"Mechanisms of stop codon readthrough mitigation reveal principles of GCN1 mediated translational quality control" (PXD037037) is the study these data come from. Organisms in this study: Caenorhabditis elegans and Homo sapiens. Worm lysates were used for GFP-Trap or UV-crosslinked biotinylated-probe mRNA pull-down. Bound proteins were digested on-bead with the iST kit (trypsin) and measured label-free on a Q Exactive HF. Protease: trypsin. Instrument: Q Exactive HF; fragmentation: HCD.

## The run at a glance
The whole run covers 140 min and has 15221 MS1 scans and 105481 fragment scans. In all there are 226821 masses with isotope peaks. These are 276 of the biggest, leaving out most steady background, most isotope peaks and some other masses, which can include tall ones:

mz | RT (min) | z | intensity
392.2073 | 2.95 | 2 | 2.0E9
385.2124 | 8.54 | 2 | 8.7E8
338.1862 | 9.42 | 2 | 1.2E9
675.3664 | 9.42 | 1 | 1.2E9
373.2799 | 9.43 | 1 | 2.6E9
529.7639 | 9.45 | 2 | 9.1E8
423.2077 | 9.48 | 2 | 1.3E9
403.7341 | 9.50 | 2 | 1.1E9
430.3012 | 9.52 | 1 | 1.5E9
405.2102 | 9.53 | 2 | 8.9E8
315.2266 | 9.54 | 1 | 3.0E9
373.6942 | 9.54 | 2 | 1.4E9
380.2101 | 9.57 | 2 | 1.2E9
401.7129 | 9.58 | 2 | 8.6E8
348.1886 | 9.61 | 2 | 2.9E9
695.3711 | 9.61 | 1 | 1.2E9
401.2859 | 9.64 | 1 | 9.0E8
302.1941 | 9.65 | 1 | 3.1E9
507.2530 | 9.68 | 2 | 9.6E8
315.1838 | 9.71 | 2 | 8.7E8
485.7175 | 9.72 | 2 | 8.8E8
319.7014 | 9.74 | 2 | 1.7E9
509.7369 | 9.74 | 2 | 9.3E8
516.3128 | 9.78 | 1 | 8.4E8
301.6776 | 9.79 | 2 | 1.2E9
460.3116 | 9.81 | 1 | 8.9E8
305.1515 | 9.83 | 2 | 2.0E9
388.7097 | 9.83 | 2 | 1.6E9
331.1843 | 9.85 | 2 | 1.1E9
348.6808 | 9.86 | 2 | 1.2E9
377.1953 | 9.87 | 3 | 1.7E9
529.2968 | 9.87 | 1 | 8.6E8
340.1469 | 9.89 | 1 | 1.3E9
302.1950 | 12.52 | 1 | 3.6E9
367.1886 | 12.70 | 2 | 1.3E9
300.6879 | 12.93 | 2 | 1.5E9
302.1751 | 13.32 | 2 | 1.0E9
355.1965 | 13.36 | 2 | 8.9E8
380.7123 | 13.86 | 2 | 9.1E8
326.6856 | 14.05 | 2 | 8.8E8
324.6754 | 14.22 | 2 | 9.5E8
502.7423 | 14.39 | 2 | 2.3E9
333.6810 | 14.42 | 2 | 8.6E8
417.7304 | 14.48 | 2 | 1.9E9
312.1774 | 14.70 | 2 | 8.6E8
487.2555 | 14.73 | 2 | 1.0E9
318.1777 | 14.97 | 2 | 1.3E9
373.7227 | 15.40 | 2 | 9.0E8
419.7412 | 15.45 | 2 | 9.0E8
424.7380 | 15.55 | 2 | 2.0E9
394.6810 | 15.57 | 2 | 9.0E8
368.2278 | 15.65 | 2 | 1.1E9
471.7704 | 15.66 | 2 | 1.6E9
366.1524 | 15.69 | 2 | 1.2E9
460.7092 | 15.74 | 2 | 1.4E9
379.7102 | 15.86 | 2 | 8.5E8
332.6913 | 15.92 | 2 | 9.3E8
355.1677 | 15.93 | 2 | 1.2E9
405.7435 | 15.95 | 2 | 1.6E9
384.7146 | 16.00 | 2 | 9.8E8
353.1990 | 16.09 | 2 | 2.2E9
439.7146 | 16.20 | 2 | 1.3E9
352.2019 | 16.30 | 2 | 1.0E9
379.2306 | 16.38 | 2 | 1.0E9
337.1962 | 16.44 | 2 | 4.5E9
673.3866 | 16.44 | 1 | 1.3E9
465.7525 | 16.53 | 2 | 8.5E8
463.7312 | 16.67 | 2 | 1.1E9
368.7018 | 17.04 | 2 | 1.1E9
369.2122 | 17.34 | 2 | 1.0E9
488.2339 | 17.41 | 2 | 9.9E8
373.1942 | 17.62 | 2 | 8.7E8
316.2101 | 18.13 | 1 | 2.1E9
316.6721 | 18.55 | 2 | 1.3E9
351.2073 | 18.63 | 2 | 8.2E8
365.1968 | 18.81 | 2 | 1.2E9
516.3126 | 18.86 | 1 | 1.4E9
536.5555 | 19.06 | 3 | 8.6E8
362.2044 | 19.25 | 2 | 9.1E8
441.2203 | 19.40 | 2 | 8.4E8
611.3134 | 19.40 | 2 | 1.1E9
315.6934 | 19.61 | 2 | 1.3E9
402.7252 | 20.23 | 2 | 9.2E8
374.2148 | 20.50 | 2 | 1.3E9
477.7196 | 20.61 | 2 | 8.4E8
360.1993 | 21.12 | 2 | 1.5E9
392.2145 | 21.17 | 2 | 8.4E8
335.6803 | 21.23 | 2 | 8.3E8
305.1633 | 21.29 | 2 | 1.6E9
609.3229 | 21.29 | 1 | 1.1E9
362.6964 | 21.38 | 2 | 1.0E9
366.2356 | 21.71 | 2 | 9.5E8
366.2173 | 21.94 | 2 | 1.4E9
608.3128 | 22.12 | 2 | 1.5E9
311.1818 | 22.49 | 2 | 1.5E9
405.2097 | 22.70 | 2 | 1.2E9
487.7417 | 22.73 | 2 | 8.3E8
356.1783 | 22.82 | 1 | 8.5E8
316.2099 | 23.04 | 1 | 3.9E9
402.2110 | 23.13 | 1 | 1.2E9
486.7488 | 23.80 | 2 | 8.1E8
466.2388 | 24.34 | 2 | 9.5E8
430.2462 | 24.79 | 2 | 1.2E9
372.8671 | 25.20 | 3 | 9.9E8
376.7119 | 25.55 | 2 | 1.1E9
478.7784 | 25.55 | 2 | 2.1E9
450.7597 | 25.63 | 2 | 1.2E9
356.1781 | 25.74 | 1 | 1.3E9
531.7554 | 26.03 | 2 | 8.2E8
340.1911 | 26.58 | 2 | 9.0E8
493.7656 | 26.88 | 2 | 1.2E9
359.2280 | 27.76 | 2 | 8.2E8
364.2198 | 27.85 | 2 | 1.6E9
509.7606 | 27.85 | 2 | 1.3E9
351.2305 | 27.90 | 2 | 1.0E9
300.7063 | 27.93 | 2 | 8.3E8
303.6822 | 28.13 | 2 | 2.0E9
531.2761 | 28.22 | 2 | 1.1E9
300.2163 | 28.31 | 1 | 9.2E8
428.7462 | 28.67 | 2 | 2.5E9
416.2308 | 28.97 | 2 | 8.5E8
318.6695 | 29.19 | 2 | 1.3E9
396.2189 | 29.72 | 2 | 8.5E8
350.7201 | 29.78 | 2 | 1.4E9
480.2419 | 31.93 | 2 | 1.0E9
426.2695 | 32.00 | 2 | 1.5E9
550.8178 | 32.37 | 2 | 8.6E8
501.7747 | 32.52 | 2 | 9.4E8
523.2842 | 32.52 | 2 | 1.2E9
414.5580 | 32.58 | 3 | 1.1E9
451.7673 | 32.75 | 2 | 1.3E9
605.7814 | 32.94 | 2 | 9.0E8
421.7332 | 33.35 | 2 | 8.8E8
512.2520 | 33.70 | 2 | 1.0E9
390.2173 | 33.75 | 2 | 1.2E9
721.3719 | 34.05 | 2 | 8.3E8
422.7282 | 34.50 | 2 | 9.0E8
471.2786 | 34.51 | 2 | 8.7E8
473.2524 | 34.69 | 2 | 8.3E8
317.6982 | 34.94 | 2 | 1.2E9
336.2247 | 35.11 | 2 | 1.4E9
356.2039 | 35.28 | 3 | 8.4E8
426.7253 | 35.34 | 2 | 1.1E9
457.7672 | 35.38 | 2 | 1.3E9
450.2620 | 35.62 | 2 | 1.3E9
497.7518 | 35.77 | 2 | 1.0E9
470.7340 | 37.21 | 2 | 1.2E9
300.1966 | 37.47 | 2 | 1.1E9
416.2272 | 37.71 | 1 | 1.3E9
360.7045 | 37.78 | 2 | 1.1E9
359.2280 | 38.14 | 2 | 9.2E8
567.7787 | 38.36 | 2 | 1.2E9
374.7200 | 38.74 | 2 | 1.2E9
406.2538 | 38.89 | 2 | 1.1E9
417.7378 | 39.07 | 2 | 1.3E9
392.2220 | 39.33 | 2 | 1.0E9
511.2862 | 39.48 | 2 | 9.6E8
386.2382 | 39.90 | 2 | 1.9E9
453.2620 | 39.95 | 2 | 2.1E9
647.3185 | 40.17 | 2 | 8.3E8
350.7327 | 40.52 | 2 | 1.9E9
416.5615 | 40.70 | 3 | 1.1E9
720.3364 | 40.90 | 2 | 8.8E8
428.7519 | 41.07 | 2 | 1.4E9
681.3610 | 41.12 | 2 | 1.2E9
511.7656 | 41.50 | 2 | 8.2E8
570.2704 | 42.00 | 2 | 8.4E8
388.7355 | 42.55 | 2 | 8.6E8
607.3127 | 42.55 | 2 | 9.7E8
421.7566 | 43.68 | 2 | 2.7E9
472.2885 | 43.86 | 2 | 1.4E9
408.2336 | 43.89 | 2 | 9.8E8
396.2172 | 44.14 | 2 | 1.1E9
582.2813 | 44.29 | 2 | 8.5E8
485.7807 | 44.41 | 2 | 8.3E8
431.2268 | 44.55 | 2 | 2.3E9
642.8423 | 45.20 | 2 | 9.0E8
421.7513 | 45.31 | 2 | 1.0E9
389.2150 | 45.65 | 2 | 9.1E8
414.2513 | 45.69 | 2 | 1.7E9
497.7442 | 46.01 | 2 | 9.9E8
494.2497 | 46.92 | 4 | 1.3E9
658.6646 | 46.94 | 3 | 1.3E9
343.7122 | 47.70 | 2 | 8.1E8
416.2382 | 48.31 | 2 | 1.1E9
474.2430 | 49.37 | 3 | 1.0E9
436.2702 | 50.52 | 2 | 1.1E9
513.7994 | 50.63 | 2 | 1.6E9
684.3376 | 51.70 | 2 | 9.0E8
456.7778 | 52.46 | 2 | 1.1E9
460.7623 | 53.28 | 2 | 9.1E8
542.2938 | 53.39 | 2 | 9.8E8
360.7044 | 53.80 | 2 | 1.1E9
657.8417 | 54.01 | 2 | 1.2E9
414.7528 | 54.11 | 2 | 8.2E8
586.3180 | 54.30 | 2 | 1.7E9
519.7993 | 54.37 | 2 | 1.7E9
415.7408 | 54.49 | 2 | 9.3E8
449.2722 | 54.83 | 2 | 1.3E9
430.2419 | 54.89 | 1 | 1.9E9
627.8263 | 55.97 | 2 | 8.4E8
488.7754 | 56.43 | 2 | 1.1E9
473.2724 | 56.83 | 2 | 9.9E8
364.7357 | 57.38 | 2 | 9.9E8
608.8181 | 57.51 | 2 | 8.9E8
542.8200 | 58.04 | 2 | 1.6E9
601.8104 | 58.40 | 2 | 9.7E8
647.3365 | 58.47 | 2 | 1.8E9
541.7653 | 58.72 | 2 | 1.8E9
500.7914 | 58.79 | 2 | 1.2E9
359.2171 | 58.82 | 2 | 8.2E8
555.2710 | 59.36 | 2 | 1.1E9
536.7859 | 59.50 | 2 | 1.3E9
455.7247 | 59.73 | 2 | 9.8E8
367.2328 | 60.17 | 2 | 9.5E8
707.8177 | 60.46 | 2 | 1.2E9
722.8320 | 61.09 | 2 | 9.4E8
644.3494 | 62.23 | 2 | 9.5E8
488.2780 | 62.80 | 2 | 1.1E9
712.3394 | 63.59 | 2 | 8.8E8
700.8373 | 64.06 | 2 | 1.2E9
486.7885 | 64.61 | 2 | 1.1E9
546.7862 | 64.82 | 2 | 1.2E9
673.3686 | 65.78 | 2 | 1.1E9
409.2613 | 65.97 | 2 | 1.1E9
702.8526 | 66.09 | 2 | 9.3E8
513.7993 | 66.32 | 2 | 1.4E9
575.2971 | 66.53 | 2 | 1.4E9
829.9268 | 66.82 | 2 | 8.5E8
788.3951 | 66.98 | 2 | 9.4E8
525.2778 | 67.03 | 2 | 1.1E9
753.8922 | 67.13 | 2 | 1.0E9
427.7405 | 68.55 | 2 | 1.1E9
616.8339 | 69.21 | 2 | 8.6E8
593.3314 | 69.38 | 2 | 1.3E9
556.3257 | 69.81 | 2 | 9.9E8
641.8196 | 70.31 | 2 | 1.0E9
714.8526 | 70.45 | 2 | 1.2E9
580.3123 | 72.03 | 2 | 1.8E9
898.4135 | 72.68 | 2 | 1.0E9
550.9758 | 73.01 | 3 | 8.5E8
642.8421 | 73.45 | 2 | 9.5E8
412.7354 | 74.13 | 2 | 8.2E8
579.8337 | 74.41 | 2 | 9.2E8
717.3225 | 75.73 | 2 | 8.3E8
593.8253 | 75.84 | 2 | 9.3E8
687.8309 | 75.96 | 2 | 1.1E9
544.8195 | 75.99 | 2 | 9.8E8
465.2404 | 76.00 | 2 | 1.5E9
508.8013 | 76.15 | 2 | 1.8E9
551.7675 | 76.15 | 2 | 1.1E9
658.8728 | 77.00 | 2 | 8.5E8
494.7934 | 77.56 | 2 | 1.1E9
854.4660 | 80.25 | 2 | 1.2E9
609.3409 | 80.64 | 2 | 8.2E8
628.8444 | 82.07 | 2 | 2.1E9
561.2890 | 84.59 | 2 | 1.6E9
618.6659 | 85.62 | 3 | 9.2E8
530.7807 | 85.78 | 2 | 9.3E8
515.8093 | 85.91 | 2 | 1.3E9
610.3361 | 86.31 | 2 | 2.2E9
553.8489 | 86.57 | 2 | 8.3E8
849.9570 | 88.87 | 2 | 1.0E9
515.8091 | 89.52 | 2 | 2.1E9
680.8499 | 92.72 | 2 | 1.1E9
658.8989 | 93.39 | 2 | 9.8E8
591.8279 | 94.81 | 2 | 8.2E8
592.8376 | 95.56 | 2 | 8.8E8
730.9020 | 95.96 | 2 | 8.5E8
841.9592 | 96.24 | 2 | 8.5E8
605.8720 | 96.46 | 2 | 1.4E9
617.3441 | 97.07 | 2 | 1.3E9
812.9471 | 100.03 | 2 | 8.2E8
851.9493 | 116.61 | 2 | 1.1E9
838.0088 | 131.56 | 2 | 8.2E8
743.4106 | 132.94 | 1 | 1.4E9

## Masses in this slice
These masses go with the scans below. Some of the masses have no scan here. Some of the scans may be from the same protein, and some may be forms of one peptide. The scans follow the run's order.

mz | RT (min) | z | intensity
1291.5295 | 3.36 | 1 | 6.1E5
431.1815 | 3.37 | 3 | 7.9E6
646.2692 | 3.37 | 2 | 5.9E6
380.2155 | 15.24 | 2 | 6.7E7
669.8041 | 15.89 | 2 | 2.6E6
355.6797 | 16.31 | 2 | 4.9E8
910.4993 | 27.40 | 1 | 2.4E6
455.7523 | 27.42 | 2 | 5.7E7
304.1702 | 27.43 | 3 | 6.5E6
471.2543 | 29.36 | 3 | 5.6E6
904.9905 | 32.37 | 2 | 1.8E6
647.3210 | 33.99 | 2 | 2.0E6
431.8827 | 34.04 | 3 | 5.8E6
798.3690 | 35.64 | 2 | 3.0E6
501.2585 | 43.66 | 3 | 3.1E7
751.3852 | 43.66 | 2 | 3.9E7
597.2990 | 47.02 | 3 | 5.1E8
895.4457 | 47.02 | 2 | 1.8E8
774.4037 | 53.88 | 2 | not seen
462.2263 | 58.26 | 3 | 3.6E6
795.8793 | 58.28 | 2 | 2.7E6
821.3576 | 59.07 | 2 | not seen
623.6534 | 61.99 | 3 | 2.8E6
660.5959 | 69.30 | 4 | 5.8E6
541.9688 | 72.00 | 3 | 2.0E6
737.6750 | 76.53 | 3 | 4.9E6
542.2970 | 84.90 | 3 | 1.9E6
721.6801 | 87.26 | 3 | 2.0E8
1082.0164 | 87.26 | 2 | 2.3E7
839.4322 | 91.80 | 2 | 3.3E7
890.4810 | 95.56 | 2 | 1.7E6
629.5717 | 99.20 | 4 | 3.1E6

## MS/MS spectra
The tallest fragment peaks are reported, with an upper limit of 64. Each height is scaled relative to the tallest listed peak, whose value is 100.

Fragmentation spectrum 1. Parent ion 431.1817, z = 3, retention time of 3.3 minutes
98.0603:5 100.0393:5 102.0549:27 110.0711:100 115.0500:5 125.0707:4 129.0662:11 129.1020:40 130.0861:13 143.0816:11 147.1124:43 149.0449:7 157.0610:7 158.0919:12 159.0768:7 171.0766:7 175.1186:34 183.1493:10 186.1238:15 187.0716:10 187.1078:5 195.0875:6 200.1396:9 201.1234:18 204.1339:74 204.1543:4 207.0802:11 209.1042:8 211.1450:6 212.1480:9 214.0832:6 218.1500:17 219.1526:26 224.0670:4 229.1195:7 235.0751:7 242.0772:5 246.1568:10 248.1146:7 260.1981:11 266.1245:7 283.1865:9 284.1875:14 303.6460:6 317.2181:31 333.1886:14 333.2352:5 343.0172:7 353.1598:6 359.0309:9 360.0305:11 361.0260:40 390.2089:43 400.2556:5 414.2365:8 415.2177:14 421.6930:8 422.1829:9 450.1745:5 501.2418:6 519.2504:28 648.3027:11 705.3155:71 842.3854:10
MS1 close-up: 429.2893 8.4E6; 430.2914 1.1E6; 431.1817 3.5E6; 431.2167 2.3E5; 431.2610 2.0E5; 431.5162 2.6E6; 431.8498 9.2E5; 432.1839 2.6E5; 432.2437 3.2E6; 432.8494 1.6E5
Match: M(+15.99)SSGAHGEEGSAR (confident)
Fragment matches: 110.0711: immonium H; 705.3155: y7+; 390.2089: y4+; 175.1186: y1+; 519.2504: y5+; 102.0549: immonium E; 333.1886: y3+; 158.0919: y1-NH3+; 648.3027: y6+; 207.0802: a2+; 842.3854: y8+; 246.1568: y2+; 421.6930: y8++; 171.0766: b2-CH4SO+; 266.1245: internal GAH; 235.0751: b2+; 501.2418: y5-H2O+; 353.1598: y7++

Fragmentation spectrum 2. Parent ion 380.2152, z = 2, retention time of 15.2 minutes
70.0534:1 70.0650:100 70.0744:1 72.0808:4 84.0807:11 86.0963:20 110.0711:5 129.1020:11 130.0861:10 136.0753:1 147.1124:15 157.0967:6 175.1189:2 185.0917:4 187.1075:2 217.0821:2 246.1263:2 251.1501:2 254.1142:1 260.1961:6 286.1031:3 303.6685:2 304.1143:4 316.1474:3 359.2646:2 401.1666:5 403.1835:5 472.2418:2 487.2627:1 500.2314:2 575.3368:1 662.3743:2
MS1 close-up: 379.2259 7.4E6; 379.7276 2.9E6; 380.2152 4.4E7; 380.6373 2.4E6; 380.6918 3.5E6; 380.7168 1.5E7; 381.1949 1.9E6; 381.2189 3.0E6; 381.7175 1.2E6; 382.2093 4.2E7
Match: PSSEVIK (leaning)
Fragment matches: 70.0650: immonium P; 86.0963: immonium L/I; 147.1124: y1+; 129.1020: y1-H2O+; 84.0807: immonium K-NH3; 130.0861: y1-NH3+; 157.0967: a2+; 260.1961: y2+; 401.1666: b4+; 403.1835: internal SSEV; 185.0917: b2+; 72.0808: immonium V; 304.1143: internal SSE; 316.1474: internal SEV; 286.1031: internal SSE-H2O; 662.3743: y6+; 217.0821: internal SE; 359.2646: y3+; 472.2418: a5+; 500.2314: b5+; 254.1142: b3-H2O+; 575.3368: y5+

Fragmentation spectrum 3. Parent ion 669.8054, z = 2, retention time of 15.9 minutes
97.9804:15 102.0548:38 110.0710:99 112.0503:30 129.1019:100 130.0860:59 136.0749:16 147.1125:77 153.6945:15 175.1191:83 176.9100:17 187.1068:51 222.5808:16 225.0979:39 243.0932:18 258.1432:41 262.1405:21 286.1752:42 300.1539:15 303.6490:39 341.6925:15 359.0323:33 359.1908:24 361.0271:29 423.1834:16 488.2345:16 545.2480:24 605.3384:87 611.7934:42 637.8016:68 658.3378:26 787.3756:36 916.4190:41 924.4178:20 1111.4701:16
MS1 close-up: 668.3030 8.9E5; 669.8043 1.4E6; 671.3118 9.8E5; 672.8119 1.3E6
Match: RMQEIEEM(+15.99)EK (confident)
Fragment matches: 129.1019: y1-H2O+; 147.1125: y1+; 637.8016: p-CH4SO++; 130.0860: y1-NH3+; 916.4190: b7+; 258.1432: y2-H2O+; 102.0548: immonium E; 787.3756: b6+; 658.3378: b5+; 545.2480: b4+; 359.1908: y3-CH4SO+; 488.2345: y4-CH4SO+

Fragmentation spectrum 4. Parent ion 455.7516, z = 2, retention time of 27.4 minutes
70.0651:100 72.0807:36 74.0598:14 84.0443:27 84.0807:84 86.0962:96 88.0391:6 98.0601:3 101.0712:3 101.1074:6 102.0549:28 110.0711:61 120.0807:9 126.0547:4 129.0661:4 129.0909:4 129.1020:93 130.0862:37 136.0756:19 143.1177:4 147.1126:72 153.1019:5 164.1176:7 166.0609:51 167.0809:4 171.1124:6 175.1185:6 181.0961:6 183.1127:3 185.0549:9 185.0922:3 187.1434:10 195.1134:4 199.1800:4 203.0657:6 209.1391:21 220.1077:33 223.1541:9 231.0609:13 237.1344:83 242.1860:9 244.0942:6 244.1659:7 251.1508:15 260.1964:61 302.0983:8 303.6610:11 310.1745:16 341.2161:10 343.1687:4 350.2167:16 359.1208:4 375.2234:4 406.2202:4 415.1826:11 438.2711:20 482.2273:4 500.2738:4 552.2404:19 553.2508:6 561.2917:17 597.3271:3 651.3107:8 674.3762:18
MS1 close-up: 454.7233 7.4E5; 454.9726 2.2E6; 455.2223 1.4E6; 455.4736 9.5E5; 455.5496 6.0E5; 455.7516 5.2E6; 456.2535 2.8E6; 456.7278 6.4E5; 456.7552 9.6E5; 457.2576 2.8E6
Match: VHLGEDLK (confident)
Fragment matches: 86.0962: immonium L/I; 129.1020: y1-H2O+; 84.0807: immonium K-NH3; 237.1344: b2+; 147.1126: y1+; 110.0711: immonium H; 260.1964: y2+; 130.0862: y1-NH3+; 72.0807: immonium V; 102.0549: immonium E; 84.0443: immonium E-H2O; 209.1391: a2+; 674.3762: y6+; 561.2917: y5+; 350.2167: b3+; 251.1508: internal HL; 415.1826: internal LGED; 223.1541: internal HL-CO; 242.1860: y2-H2O+; 651.3107: b6+; 302.0983: internal GED; 88.0391: immonium D; 171.1124: internal LG; 101.1074: immonium K; 375.2234: y3+; 143.1177: internal LG-CO; 406.2202: y7++

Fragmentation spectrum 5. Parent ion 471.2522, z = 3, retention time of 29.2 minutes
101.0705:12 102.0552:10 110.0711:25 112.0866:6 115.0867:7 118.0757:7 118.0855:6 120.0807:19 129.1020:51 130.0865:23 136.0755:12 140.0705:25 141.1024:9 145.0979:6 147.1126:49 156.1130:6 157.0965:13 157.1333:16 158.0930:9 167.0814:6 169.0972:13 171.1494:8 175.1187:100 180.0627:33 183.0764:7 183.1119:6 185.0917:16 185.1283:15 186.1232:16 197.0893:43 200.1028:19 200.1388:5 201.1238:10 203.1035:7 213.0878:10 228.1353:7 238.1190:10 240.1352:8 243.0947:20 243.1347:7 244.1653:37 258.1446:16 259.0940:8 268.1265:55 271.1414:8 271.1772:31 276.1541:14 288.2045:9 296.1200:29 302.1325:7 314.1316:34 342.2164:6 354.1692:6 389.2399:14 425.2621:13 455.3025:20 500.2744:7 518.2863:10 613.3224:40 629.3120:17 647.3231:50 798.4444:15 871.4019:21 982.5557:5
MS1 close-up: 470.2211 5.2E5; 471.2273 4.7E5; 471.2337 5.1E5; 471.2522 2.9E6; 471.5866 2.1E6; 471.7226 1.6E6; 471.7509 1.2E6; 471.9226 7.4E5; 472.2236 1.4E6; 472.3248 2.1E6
Match: ETAQAIK(+57.02)GMHIR (leaning)
Fragment matches: 175.1187: y1+; 613.3224: y5+; 271.1772: y2-NH3+; 110.0711: immonium H; 798.4444: y6+; 425.2621: y3+; 101.0705: immonium Q; 213.0878: b2-H2O+; 102.0552: a1+; 158.0930: y1-NH3+; 288.2045: y2+; 271.1414: internal AQA; 302.1325: b3+; 203.1035: a2+; 112.0866: immonium R-NH3; 982.5557: y8+

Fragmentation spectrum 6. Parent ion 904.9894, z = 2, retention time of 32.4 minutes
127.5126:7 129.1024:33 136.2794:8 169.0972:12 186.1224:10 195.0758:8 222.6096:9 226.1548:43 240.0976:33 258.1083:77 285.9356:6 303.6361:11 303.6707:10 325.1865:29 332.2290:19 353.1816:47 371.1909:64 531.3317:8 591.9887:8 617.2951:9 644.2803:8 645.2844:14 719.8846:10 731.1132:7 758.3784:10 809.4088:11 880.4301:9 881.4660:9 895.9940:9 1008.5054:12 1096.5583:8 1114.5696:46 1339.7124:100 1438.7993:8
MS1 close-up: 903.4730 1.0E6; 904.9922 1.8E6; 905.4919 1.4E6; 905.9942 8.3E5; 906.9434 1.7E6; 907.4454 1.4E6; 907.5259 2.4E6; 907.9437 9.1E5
Match: EQIVPKPEEEVAQK(+57.02)K (tentative)
Fragment matches: 1339.7124: y11+; 258.1083: b2+; 371.1909: b3+; 353.1816: b3-H2O+; 1114.5696: y9+; 226.1548: internal PK; 129.1024: y1-H2O+; 240.0976: b2-H2O+; 332.2290: y2+; 719.8846: y12++; 895.9940: p-H2O++; 1096.5583: y9-H2O+; 1438.7993: y12+; 531.3317: y4+

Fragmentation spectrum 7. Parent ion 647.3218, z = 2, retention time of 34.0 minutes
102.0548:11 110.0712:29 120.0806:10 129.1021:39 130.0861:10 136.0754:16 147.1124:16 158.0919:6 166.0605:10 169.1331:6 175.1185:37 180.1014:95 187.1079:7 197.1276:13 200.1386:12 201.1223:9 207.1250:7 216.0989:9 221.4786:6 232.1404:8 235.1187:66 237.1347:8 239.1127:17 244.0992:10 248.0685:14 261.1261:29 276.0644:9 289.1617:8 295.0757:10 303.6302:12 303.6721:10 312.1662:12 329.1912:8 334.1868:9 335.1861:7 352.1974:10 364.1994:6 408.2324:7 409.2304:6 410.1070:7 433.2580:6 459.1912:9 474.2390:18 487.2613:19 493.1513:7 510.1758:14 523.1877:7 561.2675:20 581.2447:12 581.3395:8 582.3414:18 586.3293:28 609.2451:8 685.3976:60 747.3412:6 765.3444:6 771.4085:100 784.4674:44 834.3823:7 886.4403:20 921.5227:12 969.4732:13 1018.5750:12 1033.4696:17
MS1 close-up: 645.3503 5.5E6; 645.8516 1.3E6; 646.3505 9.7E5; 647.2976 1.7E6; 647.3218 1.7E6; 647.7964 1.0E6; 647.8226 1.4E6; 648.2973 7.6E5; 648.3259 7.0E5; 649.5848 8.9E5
Match: N(+0.98)C(+57.02)PHVVVGTPGR (confident)
Fragment matches: 685.3976: y7+; 784.4674: y8+; 175.1185: y1+; 110.0712: immonium H; 586.3293: y6+; 487.2613: y5+; 248.0685: a2+; 510.1758: b4+; 1018.5750: y10+; 581.2447: a5+; 312.1662: y3-NH3+; 921.5227: y9+; 276.0644: b2+; 334.1868: internal PHV; 609.2451: b5+; 329.1912: y3+; 232.1404: y2+; 493.1513: b4-NH3+; 158.0919: y1-NH3+; 433.2580: internal PHVV

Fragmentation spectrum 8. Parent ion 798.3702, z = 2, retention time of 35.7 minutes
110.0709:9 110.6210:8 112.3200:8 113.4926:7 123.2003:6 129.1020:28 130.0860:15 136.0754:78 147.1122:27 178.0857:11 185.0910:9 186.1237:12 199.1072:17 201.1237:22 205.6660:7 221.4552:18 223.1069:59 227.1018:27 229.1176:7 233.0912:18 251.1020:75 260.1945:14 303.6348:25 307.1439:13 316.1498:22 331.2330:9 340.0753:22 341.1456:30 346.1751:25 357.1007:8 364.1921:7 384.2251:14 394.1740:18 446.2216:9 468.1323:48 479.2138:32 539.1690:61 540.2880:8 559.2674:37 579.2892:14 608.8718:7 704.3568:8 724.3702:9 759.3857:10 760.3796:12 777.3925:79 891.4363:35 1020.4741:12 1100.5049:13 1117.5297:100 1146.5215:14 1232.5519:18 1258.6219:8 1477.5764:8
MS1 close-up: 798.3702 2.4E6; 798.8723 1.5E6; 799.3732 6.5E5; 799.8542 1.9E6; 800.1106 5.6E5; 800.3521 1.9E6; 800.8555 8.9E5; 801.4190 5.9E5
Match: YSLDPENPTK(+57.02)SC(+57.02)K (fairly confident)
Fragment matches: 1117.5297: y9+; 777.3925: y6+; 136.0754: immonium Y; 251.1020: b2+; 223.1069: a2+; 559.2674: y9++; 891.4363: y7+; 479.2138: b4+; 341.1456: internal PEN; 129.1020: y1-H2O+; 147.1122: y1+; 227.1018: internal PE; 346.1751: b3-H2O+; 316.1498: internal SLD; 201.1237: internal SL; 394.1740: y3+; 233.0912: b2-H2O+; 1232.5519: y10+; 199.1072: internal PT; 130.0860: y1-NH3+; 384.2251: internal PTK(+57.02); 579.2892: y4+; 307.1439: y2+; 1100.5049: y9-NH3+; 1020.4741: y8+; 759.3857: y6-H2O+; 446.2216: y7++; 229.1176: internal LD; 364.1921: b3+

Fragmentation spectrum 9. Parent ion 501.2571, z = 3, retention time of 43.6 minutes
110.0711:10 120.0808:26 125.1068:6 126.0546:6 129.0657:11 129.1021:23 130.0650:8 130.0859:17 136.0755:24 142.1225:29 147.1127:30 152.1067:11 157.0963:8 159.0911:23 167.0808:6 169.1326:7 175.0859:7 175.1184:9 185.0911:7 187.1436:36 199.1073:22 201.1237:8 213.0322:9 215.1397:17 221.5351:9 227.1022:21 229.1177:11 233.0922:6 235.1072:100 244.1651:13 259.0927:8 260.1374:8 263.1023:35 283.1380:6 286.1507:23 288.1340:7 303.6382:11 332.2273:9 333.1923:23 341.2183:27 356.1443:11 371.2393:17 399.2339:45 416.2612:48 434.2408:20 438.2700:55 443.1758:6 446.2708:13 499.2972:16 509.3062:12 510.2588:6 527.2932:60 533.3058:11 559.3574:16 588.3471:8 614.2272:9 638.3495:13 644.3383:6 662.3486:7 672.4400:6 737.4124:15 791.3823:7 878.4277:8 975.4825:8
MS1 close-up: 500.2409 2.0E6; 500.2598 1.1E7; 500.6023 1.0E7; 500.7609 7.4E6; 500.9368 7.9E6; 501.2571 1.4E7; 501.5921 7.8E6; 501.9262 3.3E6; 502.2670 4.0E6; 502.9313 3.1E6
Match: RELQPSEEVTWK (confident)
Fragment matches: 527.2932: b4+; 399.2339: b3+; 147.1127: y1+; 159.0911: immonium W; 286.1507: b2+; 129.1021: y1-H2O+; 333.1923: y2+; 434.2408: y3+; 130.0859: y1-NH3+; 371.2393: a3+; 499.2972: a4+; 533.3058: y4+; 878.4277: y7+; 975.4825: y8+; 791.3823: y6+; 662.3486: y5+; 443.1758: internal PSEE; 510.2588: b4-NH3+; 644.3383: y5-H2O+
Probable second peptide in the scan: DFVEAPPPK/2 at m/z 500.26, with 244.1651: y2+; 263.1023: b2+; 341.2183: y3+; 438.2700: y4+; 509.3062: y5+; 638.3495: y6+

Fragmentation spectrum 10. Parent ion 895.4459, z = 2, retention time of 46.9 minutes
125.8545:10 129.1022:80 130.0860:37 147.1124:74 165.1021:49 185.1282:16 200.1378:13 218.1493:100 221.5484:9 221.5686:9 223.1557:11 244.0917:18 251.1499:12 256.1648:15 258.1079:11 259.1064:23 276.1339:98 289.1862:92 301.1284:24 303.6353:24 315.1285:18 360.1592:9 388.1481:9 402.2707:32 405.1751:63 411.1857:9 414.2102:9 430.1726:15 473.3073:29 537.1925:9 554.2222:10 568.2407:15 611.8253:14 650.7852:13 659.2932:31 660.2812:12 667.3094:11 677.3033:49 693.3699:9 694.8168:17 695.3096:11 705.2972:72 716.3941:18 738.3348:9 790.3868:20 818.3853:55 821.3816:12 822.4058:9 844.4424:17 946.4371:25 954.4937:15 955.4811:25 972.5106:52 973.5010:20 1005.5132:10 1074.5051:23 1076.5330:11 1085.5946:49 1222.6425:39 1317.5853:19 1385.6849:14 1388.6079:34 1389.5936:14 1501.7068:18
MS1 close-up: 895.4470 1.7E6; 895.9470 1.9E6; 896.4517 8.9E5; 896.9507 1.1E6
Match: FQEYHIQQNEALAAK (confident)
Fragment matches: 218.1493: y2+; 276.1339: b2+; 289.1862: y3+; 129.1022: y1-H2O+; 147.1124: y1+; 705.2972: b5+; 405.1751: b3+; 818.3853: b6+; 972.5106: y9+; 1085.5946: y10+; 677.3033: a5+; 1222.6425: y11+; 130.0860: y1-NH3+; 1388.6079: b11+; 402.2707: y4+; 659.2932: b10++; 473.3073: y5+; 955.4811: y9-NH3+; 946.4371: b7+; 301.1284: internal YH; 259.1064: b2-NH3+; 1074.5051: b8+; 790.3868: a6+; 1317.5853: b10+; 716.3941: y7+; 315.1285: internal NEA; 1501.7068: b12+; 244.0917: internal NE; 694.8168: b11++; 844.4424: y8+; 185.1282: internal AL; 430.1726: internal EYH; 568.2407: b4+; 256.1648: internal ALA; 954.4937: y9-H2O+; 611.8253: y11++; 650.7852: b10-NH3++; 200.1378: y2-H2O+; 251.1499: internal HI; 258.1079: internal QE; 223.1557: internal HI-CO; 414.2102: y8-NH3++; 388.1481: b3-NH3+; 693.3699: y12++

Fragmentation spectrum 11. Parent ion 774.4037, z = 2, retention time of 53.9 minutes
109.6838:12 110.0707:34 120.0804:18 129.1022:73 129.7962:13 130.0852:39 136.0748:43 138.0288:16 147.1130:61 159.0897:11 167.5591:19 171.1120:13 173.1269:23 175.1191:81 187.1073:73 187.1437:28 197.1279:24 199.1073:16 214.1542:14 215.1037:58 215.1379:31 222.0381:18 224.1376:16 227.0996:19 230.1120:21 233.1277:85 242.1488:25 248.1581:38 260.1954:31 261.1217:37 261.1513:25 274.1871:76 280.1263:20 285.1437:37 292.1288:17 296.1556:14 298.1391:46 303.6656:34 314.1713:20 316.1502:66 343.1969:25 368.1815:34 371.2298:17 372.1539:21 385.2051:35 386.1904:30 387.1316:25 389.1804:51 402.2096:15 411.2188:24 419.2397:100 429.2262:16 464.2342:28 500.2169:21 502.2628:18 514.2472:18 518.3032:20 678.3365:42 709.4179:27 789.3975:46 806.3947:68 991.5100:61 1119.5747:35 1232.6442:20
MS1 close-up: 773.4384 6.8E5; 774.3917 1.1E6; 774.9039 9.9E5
Match: DVTLQK(+57.02)QC(+57.02)VPFR (leaning)
Fragment matches: 419.2397: y3+; 175.1191: y1+; 187.1073: a2+; 806.3947: y6+; 316.1502: b3+; 991.5100: y7+; 215.1037: b2+; 298.1391: b3-H2O+; 678.3365: y5+; 1119.5747: y8+; 343.1969: internal TLQ; 411.2188: b4-H2O+; 1232.6442: y9+; 518.3032: y4+; 120.0804: immonium F; 429.2262: b4+; 402.2096: y3-NH3+

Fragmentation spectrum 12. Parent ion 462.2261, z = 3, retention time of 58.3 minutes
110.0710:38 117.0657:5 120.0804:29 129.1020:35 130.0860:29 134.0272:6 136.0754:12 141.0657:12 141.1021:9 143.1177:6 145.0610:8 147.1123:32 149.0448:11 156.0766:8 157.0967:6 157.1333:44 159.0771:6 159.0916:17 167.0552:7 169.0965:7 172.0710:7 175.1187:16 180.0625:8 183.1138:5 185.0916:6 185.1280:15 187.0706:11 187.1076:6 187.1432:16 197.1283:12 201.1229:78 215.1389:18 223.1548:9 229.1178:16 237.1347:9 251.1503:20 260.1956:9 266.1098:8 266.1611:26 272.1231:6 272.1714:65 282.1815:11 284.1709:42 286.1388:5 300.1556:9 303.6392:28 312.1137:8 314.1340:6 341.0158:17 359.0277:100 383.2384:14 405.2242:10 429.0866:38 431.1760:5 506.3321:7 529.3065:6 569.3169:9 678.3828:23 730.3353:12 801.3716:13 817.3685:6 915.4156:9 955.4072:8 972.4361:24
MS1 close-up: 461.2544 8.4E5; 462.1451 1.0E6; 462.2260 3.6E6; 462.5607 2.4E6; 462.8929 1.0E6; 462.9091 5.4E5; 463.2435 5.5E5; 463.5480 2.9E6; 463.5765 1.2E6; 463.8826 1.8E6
Match: IADLGN(+0.98)AC(+57.02)WVHK (doubtful)
Fragment matches: 157.1333: a2+; 284.1709: y2+; 110.0710: immonium H; 129.1020: y1-H2O+; 147.1123: y1+; 130.0860: y1-NH3+; 266.1611: y2-H2O+; 972.4361: y8+; 159.0916: immonium W; 185.1280: b2+; 383.2384: y3+; 569.3169: y4+; 300.1556: b3+; 915.4156: y7+; 955.4072: y8-NH3+; 286.1388: internal DLG

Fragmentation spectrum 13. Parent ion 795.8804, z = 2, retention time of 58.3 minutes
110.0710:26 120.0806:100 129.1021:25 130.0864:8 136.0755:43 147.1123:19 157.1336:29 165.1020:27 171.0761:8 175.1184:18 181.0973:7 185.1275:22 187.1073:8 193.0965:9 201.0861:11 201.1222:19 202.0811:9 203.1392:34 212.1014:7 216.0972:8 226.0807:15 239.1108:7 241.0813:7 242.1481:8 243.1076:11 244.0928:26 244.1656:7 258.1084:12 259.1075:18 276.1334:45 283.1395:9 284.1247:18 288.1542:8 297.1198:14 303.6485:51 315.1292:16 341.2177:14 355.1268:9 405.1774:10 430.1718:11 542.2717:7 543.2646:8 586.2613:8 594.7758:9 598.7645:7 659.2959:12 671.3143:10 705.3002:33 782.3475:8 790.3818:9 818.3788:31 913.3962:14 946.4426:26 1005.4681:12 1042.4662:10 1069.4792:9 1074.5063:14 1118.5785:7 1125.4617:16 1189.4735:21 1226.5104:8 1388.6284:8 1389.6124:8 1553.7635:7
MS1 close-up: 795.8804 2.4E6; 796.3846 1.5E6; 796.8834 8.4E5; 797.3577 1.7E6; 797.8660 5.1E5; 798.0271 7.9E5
Compared with scan 10, the neutral mass is about 199.13 Da lighter. Recurring here: scan 10's b2+, b3+, b5+, b6+, b7+, b8+, b10++ and b11+. Shifted by that mass: that scan's y4+ to 203.1392 (y2+ here).
Match: FQEYHIQQNEALA (confident)
Fragment matches: 120.0806: immonium F; 276.1334: b2+; 136.0755: immonium Y; 203.1392: y2+; 705.3002: b5+; 818.3788: b6+; 110.0710: immonium H; 946.4426: b7+; 185.1275: y2-H2O+; 259.1075: b2-NH3+; 315.1292: internal NEA; 1074.5063: b8+; 297.1198: internal NEA-H2O; 659.2959: b10++; 430.1718: internal EYH; 405.1774: b3+; 594.7758: b9++; 1388.6284: b11+; 586.2613: b9-NH3++; 542.2717: internal YHIQ

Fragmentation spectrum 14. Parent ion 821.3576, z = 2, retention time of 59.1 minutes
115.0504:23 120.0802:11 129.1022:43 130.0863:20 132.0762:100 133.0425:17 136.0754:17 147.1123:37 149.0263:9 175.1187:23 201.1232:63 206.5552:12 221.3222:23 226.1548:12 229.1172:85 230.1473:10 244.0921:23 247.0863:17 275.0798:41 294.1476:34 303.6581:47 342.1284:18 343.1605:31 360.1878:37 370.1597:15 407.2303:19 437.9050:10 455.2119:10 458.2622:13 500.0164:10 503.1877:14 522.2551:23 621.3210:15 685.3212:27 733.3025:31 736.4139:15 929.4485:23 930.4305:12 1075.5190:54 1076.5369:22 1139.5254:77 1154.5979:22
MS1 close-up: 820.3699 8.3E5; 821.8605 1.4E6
Match: VENC(+57.02)PDELYDIM(+15.99)K (confident)
Fragment matches: 229.1172: b2+; 1139.5254: y9+; 201.1232: a2+; 129.1022: y1-H2O+; 147.1123: y1+; 294.1476: y2+; 733.3025: internal PDELYD; 343.1605: b3+; 685.3212: y5+; 522.2551: y4+; 130.0863: y1-NH3+; 407.2303: y3+; 342.1284: internal PDE; 136.0754: immonium Y; 133.0425: immonium C(cam); 621.3210: y5-CH4SO+; 503.1877: b4+; 458.2622: y4-CH4SO+; 455.2119: internal PDEL; 230.1473: y2-CH4SO+

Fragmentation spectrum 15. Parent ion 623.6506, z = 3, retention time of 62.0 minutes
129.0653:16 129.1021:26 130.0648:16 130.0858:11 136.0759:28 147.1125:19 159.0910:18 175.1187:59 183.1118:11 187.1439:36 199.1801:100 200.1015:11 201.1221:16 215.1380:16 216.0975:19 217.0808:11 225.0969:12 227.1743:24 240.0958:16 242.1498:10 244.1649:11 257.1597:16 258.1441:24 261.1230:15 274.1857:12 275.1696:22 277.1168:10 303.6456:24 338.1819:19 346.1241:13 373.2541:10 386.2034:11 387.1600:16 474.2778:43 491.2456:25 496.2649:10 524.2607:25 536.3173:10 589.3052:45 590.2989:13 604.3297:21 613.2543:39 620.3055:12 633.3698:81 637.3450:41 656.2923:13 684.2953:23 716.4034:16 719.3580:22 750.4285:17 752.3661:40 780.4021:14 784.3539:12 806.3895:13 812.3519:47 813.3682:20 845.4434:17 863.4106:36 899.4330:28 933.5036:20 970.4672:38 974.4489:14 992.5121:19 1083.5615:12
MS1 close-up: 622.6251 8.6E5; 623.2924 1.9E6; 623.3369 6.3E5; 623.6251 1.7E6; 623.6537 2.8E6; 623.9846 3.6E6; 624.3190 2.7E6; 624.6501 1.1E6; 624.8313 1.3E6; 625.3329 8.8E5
Match: ISHWLLQQGSDLSEQK (confident)
Fragment matches: 637.3450: b5+; 863.4106: y8+; 129.1021: y1-H2O+; 524.2607: b4+; 491.2456: y4+; 258.1441: y2-NH3+; 275.1696: y2+; 719.3580: y6+; 604.3297: y5+; 147.1125: y1+; 338.1819: b3+; 159.0910: immonium W; 750.4285: b6+; 257.1597: y2-H2O+; 201.1221: b2+; 974.4489: y9-NH3+; 806.3895: y7+; 130.0858: y1-NH3+; 386.2034: y3-H2O+; 183.1118: b2-H2O+; 496.2649: a4+

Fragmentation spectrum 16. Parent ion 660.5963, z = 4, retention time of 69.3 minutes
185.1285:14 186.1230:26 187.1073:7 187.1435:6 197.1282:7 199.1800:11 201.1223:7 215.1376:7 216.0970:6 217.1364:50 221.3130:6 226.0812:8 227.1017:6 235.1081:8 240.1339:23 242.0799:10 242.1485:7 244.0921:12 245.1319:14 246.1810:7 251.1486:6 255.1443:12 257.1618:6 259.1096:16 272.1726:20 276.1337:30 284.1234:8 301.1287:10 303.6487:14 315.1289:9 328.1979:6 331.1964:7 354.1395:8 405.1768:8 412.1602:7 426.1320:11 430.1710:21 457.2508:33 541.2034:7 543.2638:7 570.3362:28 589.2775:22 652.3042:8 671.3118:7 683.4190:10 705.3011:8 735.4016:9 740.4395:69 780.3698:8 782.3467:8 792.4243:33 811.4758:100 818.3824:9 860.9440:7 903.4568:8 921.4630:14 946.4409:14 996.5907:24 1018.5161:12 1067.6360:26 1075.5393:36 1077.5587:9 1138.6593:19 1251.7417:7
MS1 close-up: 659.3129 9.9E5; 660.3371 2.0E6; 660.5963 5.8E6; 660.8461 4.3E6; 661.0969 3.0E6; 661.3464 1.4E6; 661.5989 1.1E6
Relative to scan 10, this peptide measures about 849.48 Da heavier. Shared peaks include that scan's b2+, b3+, b5+, b6+ and b7+. Shifted by that mass: scan 10's y1+ to 996.5907 (y9+ here), y2+ to 1067.6360 (y10+ here), y3+ to 1138.6593 (y11+ here), y4+ to 1251.7417 (y12+ here).
Match: FQEYHIQQNEALAAK(+57.02)AGLLGQPR (fairly confident)
Fragment matches: 811.4758: y8+; 740.4395: y7+; 457.2508: y4+; 276.1337: b2+; 570.3362: y5+; 1067.6360: y10+; 996.5907: y9+; 430.1710: internal EYH; 272.1726: y2+; 1138.6593: y11+; 259.1096: b2-NH3+; 185.1285: internal AL; 946.4409: b7+; 244.0921: internal NE; 255.1443: y2-NH3+; 301.1287: internal YH; 683.4190: y6+; 818.3824: b6+; 315.1289: internal NEA; 226.0812: internal NE-H2O; 405.1768: b3+; 705.3011: b5+; 242.1485: internal IQ; 412.1602: internal EYH-H2O; 1251.7417: y12+; 328.1979: internal AAK(+57.02); 216.0970: internal NE-CO; 251.1486: internal HI; 257.1618: internal AK(+57.02)

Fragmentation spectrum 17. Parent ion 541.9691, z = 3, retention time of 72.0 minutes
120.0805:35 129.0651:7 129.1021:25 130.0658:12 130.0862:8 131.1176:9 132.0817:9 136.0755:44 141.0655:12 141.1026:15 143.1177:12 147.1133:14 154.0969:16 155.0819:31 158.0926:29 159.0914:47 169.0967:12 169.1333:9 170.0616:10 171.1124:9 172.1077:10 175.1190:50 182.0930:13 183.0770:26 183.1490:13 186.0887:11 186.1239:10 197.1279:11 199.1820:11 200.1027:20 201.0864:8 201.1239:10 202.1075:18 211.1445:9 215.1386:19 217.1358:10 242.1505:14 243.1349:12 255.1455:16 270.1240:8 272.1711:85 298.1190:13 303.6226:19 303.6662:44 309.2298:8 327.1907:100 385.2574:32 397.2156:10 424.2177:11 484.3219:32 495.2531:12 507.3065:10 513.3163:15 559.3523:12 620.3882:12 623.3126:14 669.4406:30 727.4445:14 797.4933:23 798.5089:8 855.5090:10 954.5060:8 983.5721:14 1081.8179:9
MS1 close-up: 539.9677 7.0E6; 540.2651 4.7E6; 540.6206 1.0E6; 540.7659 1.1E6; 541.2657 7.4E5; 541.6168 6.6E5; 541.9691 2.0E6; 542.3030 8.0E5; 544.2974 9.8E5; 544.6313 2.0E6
Match: QAELAQWQK(+57.02)VLPR (fairly confident)
Fragment matches: 272.1711: y2+; 175.1190: y1+; 159.0914: immonium W; 484.3219: y4+; 385.2574: y3+; 669.4406: y5+; 158.0926: y1-NH3+; 183.0770: b2-NH3+; 797.4933: y6+; 200.1027: b2+; 255.1455: y2-NH3+; 623.3126: b6-H2O+; 983.5721: y7+; 182.0930: b2-H2O+; 495.2531: b5-H2O+; 424.2177: b4-H2O+; 172.1077: a2+

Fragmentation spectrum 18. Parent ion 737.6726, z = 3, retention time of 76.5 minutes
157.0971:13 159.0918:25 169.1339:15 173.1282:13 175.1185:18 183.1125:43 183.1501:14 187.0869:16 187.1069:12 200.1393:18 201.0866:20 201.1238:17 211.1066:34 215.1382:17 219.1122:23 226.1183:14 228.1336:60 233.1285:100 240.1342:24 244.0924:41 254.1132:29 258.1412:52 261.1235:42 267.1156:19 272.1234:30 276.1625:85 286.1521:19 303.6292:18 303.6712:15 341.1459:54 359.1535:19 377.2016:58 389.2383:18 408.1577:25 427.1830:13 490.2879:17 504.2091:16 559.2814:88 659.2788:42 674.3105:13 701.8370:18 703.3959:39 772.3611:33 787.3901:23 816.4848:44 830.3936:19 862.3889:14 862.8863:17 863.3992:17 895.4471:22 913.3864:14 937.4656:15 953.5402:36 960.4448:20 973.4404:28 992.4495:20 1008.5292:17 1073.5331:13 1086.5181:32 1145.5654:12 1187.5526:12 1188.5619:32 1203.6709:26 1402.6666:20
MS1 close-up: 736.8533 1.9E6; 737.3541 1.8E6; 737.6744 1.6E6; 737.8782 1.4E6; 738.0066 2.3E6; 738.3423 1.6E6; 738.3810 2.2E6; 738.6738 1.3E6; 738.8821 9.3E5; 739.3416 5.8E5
Match: INPYM(+15.99)SSPC(+57.02)HIEM(+31.99)ILTEK (tentative)
Fragment matches: 228.1336: b2+; 377.2016: y3+; 258.1412: y2-H2O+; 211.1066: b2-NH3+; 272.1234: internal SSP; 254.1132: internal SSP-H2O; 408.1577: internal PYM(+15.99); 895.4471: y7+; 992.4495: y16++; 1402.6666: y11+; 960.4448: y16-CH4SO++; 830.3936: y14-CH4SO++; 701.8370: y11++; 200.1393: a2+; 1008.5292: y8+; 490.2879: y4+; 862.8863: y14++ 13C; 862.3889: y14++

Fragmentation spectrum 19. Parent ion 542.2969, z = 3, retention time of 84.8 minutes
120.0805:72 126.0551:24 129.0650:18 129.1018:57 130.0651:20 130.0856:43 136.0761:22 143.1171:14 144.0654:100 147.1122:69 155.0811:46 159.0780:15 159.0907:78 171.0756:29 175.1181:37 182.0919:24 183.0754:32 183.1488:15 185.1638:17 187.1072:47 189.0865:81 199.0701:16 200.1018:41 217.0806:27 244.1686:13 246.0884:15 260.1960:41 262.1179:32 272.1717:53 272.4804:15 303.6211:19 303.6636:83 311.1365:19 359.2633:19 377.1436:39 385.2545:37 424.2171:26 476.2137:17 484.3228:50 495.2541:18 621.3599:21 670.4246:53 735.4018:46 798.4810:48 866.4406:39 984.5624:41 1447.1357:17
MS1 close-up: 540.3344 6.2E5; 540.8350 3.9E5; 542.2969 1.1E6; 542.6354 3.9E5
Compared with scan 17, the neutral mass is about 0.98 Da heavier. Recurring here: that scan's b2+, y1+, y2+, y3+ and y4+. Moved by the same mass: that scan's y5+ to 670.4246, y6+ to 798.4810, y7+ to 984.5624.
Match: QAELAQWQK(+58.01)VLPR (leaning)
Fragment matches: 159.0907: immonium W; 272.1717: y2+; 670.4246: y5+; 484.3228: y4+; 798.4810: y6+; 984.5624: y7+; 200.1018: b2+; 385.2545: y3+; 175.1181: y1+; 183.0754: b2-NH3+; 424.2171: b4-H2O+; 182.0919: b2-H2O+; 311.1365: b3-H2O+; 495.2541: b5-H2O+

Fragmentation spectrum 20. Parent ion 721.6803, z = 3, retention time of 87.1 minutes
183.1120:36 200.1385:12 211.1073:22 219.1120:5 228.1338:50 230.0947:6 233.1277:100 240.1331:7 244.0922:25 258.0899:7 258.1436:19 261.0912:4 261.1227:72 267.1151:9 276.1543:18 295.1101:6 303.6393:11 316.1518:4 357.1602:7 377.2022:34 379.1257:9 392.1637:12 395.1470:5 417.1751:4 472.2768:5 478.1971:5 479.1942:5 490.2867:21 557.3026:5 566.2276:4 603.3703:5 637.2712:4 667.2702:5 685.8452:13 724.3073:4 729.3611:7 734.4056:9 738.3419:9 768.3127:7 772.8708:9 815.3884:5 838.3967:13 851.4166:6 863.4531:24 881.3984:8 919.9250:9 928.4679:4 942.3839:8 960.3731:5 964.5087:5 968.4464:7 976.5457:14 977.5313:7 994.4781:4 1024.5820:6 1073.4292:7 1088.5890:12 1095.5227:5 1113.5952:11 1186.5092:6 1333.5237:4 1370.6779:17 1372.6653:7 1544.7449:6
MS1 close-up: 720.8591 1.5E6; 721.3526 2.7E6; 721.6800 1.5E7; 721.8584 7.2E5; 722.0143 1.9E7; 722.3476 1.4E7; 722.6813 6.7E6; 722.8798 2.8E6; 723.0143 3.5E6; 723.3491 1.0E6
Match: INPYMSSPC(+57.02)HIEMILTEK (confident)
Fragment matches: 233.1277: internal PY-CO; 261.1227: internal PY; 228.1338: b2+; 377.2022: y3+; 863.4531: y7+; 211.1073: b2-NH3+; 490.2867: y4+; 258.1436: y2-H2O+; 276.1543: y2+; 1370.6779: y11+; 976.5457: y8+; 685.8452: y11++; 838.3967: y14++; 392.1637: internal PYM; 200.1385: a2+; 1113.5952: y9+; 919.9250: y15++; 267.1151: internal YM-CO; 772.8708: y13++; 734.4056: y6+; 968.4464: y16++; 729.3611: y12++; 768.3127: internal PC(+57.02)HIEM; 258.0899: internal PC(+57.02); 1544.7449: y13+; 295.1101: internal YM; 230.0947: internal PC(+57.02)-CO; 395.1470: internal PC(+57.02)H; 479.1942: internal PYMS; 557.3026: y9++; 472.2768: y4-H2O+; 603.3703: y5+; 637.2712: internal PC(+57.02)HIE; 261.0912: internal EM; 566.2276: internal PYMSS

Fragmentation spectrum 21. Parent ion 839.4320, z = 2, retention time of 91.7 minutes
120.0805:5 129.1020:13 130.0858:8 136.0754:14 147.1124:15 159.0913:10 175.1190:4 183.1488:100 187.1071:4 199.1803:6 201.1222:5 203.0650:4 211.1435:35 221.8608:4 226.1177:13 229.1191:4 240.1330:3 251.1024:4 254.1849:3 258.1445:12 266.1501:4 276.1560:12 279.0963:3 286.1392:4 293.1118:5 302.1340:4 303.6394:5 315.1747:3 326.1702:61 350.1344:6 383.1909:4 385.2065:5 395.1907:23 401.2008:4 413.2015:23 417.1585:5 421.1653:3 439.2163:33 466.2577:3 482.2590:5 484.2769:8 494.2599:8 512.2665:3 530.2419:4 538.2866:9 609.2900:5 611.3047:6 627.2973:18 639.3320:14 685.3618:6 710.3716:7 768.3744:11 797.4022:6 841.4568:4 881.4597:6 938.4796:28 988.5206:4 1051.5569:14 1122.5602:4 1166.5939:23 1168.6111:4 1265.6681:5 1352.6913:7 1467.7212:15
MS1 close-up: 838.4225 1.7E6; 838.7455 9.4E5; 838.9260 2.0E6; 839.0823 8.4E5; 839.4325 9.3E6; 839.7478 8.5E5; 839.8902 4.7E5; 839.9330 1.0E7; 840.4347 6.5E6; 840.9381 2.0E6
Match: PLDSVDLGLETVYEK (confident)
Fragment matches: 183.1488: a2+; 326.1702: b3+; 211.1435: b2+; 439.2163: y3+; 938.4796: y8+; 1166.5939: y10+; 395.1907: b4-H2O+; 413.2015: b4+; 627.2973: b6+; 147.1124: y1+; 1467.7212: y13+; 639.3320: y5+; 136.0754: immonium Y; 1051.5569: y9+; 129.1020: y1-H2O+; 258.1445: y2-H2O+; 276.1560: y2+; 768.3744: y6+; 538.2866: y4+; 494.2599: b5-H2O+; 130.0858: y1-NH3+; 484.2769: a5+; 1352.6913: y12+; 881.4597: y7+; 797.4022: b8+; 1265.6681: y11+; 609.2900: b6-H2O+; 293.1118: internal YE; 417.1585: internal DSVD; 385.2065: a4+; 201.1222: internal TV; 203.0650: internal DS; 286.1392: internal DLG; 1122.5602: b11-H2O+; 302.1340: internal DSV; 229.1191: internal LD; 401.2008: internal GLET; 187.1071: internal SV; 512.2665: b5+

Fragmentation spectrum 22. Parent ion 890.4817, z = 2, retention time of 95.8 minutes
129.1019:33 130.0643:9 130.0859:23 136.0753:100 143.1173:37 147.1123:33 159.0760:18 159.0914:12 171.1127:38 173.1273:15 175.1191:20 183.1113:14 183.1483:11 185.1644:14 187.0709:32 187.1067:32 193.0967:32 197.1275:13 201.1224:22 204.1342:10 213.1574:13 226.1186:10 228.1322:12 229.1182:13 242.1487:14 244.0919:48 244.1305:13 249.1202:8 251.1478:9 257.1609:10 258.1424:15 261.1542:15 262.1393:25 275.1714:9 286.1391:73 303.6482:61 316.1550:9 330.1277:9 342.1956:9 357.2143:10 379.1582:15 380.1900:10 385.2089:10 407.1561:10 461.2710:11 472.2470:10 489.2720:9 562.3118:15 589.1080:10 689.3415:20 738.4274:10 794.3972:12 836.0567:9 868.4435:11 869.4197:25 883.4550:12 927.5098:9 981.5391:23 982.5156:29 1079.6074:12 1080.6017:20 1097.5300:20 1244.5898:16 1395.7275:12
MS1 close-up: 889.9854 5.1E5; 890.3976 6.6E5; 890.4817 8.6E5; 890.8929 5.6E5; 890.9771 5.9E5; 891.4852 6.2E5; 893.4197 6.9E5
Match: GLDVDSLVIEHIQVN(+0.98)K (leaning); or GLDVDSLVIEHIQ(+0.98)VNK (doubtful)
Fragment matches for the leading candidate: 286.1391: b3+; 171.1127: b2+; 143.1173: a2+; 147.1123: y1+; 129.1019: y1-H2O+; 262.1393: y2+; 981.5391: y8+; 130.0859: y1-NH3+; 1080.6017: y9+; 258.1424: a3+; 244.1305: y2-H2O+; 1395.7275: y12+; 868.4435: y7+; 472.2470: y4-NH3+; 385.2089: b4+; 380.1900: internal IEH; 357.2143: a4+; 330.1277: internal DVD; 489.2720: y4+

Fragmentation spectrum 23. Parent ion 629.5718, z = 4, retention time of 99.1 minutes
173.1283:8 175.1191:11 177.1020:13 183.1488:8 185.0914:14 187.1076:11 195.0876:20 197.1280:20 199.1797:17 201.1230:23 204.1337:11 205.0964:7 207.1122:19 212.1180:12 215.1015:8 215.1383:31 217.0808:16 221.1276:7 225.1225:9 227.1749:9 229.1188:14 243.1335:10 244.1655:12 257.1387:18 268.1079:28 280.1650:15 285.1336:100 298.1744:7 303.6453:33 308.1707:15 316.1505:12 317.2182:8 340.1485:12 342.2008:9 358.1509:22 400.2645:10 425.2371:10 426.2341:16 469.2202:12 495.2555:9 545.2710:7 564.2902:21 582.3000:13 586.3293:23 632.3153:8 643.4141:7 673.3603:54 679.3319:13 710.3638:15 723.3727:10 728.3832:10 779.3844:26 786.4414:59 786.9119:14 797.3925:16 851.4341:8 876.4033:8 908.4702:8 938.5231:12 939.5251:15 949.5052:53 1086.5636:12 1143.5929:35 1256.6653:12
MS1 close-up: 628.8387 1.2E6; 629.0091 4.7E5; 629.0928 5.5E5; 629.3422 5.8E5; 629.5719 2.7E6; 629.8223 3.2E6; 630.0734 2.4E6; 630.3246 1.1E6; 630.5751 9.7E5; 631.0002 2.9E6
Match: FHPSIQSFTDVIGHYISGERPK (confident)
Fragment matches: 285.1336: b2+; 786.4414: y7+; 673.3603: y6+; 949.5052: y8+; 1143.5929: y10+; 779.3844: b7-H2O+; 586.3293: y5+; 201.1230: internal SI; 358.1509: internal GHY; 564.2902: b5-H2O+; 195.0876: internal GH; 257.1387: a2+; 426.2341: internal PSIQ; 217.0808: internal TD; 797.3925: b7+; 308.1707: internal IGH; 710.3638: b6+; 280.1650: internal PSI-H2O; 185.0914: internal PS; 582.3000: b5+; 469.2202: b4+; 1086.5636: y9+; 316.1505: internal TDV; 244.1655: y2+; 1256.6653: y11+; 187.1076: internal DV-CO; 400.2645: y3+; 225.1225: y6+++; 851.4341: y15-NH3++; 173.1283: internal SI-CO; 215.1015: internal DV; 298.1744: internal PSI

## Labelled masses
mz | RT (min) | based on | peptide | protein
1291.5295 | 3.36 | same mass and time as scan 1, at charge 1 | M(+15.99)SSGAHGEEGSAR | COX6A1
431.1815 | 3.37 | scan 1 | M(+15.99)SSGAHGEEGSAR | COX6A1
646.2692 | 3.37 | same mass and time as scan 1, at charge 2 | M(+15.99)SSGAHGEEGSAR | COX6A1
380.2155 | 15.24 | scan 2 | PSSEVIK (uncertain) | -
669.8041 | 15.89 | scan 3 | RMQEIEEM(+15.99)EK | SRPK1
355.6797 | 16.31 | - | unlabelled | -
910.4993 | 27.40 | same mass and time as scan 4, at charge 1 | VHLGEDLK | MUL1
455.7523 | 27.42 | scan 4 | VHLGEDLK | MUL1
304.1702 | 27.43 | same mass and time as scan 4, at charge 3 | VHLGEDLK | MUL1
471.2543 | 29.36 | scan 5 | ETAQAIK(+57.02)GMHIR (uncertain) | RPL17, if the peptide is right
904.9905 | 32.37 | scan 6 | EQIVPKPEEEVAQK(+57.02)K (only a guess) | RPL17, if the peptide is right
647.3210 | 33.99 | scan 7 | N(+0.98)C(+57.02)PHVVVGTPGR | DDX39A
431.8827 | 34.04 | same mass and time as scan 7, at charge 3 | N(+0.98)C(+57.02)PHVVVGTPGR | DDX39A
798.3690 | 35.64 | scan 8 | YSLDPENPTK(+57.02)SC(+57.02)K | RPL17
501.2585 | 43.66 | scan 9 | RELQPSEEVTWK | NDUFB1
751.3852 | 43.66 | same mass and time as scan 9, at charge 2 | RELQPSEEVTWK | NDUFB1
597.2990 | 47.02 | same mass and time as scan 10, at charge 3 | FQEYHIQQNEALAAK | TIMM9
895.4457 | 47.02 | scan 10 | FQEYHIQQNEALAAK | TIMM9
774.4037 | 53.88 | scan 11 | DVTLQK(+57.02)QC(+57.02)VPFR (uncertain) | RPL17, if the peptide is right
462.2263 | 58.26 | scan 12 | IADLGN(+0.98)AC(+57.02)WVHK (only a guess) | SRPK1 (or a close relative), if the peptide is right
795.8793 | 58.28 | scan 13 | FQEYHIQQNEALA | TIMM9
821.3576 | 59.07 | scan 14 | VENC(+57.02)PDELYDIM(+15.99)K | LYN
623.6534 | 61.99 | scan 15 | ISHWLLQQGSDLSEQK | HMBOX1
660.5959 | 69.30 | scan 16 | FQEYHIQQNEALAAK(+57.02)AGLLGQPR | TIMM9
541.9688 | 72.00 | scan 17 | QAELAQWQK(+57.02)VLPR | COA3
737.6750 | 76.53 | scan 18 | INPYM(+15.99)SSPC(+57.02)HIEM(+31.99)ILTEK (only a guess) | RPL17, if the peptide is right
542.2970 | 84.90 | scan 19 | QAELAQWQK(+58.01)VLPR (uncertain) | COA3, if the peptide is right
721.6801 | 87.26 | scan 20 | INPYMSSPC(+57.02)HIEMILTEK | RPL17
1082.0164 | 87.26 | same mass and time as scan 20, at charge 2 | INPYMSSPC(+57.02)HIEMILTEK | RPL17
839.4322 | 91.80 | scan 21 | PLDSVDLGLETVYEK | MUL1
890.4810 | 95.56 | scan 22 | GLDVDSLVIEHIQVN(+0.98)K (site uncertain) | RPL17
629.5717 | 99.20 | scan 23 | FHPSIQSFTDVIGHYISGERPK | MUL1

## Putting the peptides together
- Scans 4, 21 and 23: 3 peptides of Mitochondrial ubiquitin ligase activator of NFKB 1 (MUL1, Q969V5, Homo sapiens). These scans cover residues 45-52 and 144-180 of its 352 residues.
- Scans 8, 20 and 22: 3 peptides of Large ribosomal subunit protein uL22 (RPL17, P18621, Homo sapiens). These scans cover residues 4-16, 106-121 and 136-153 of its 184 residues. Scans 5, 6, 11 and 18 may belong here too.
- Scans 10, 13 and 16: 3 peptides of Mitochondrial import inner membrane translocase subunit Tim9 (TIMM9, Q9Y5J7, Homo sapiens). These scans cover residues 67-89 of its 89 residues.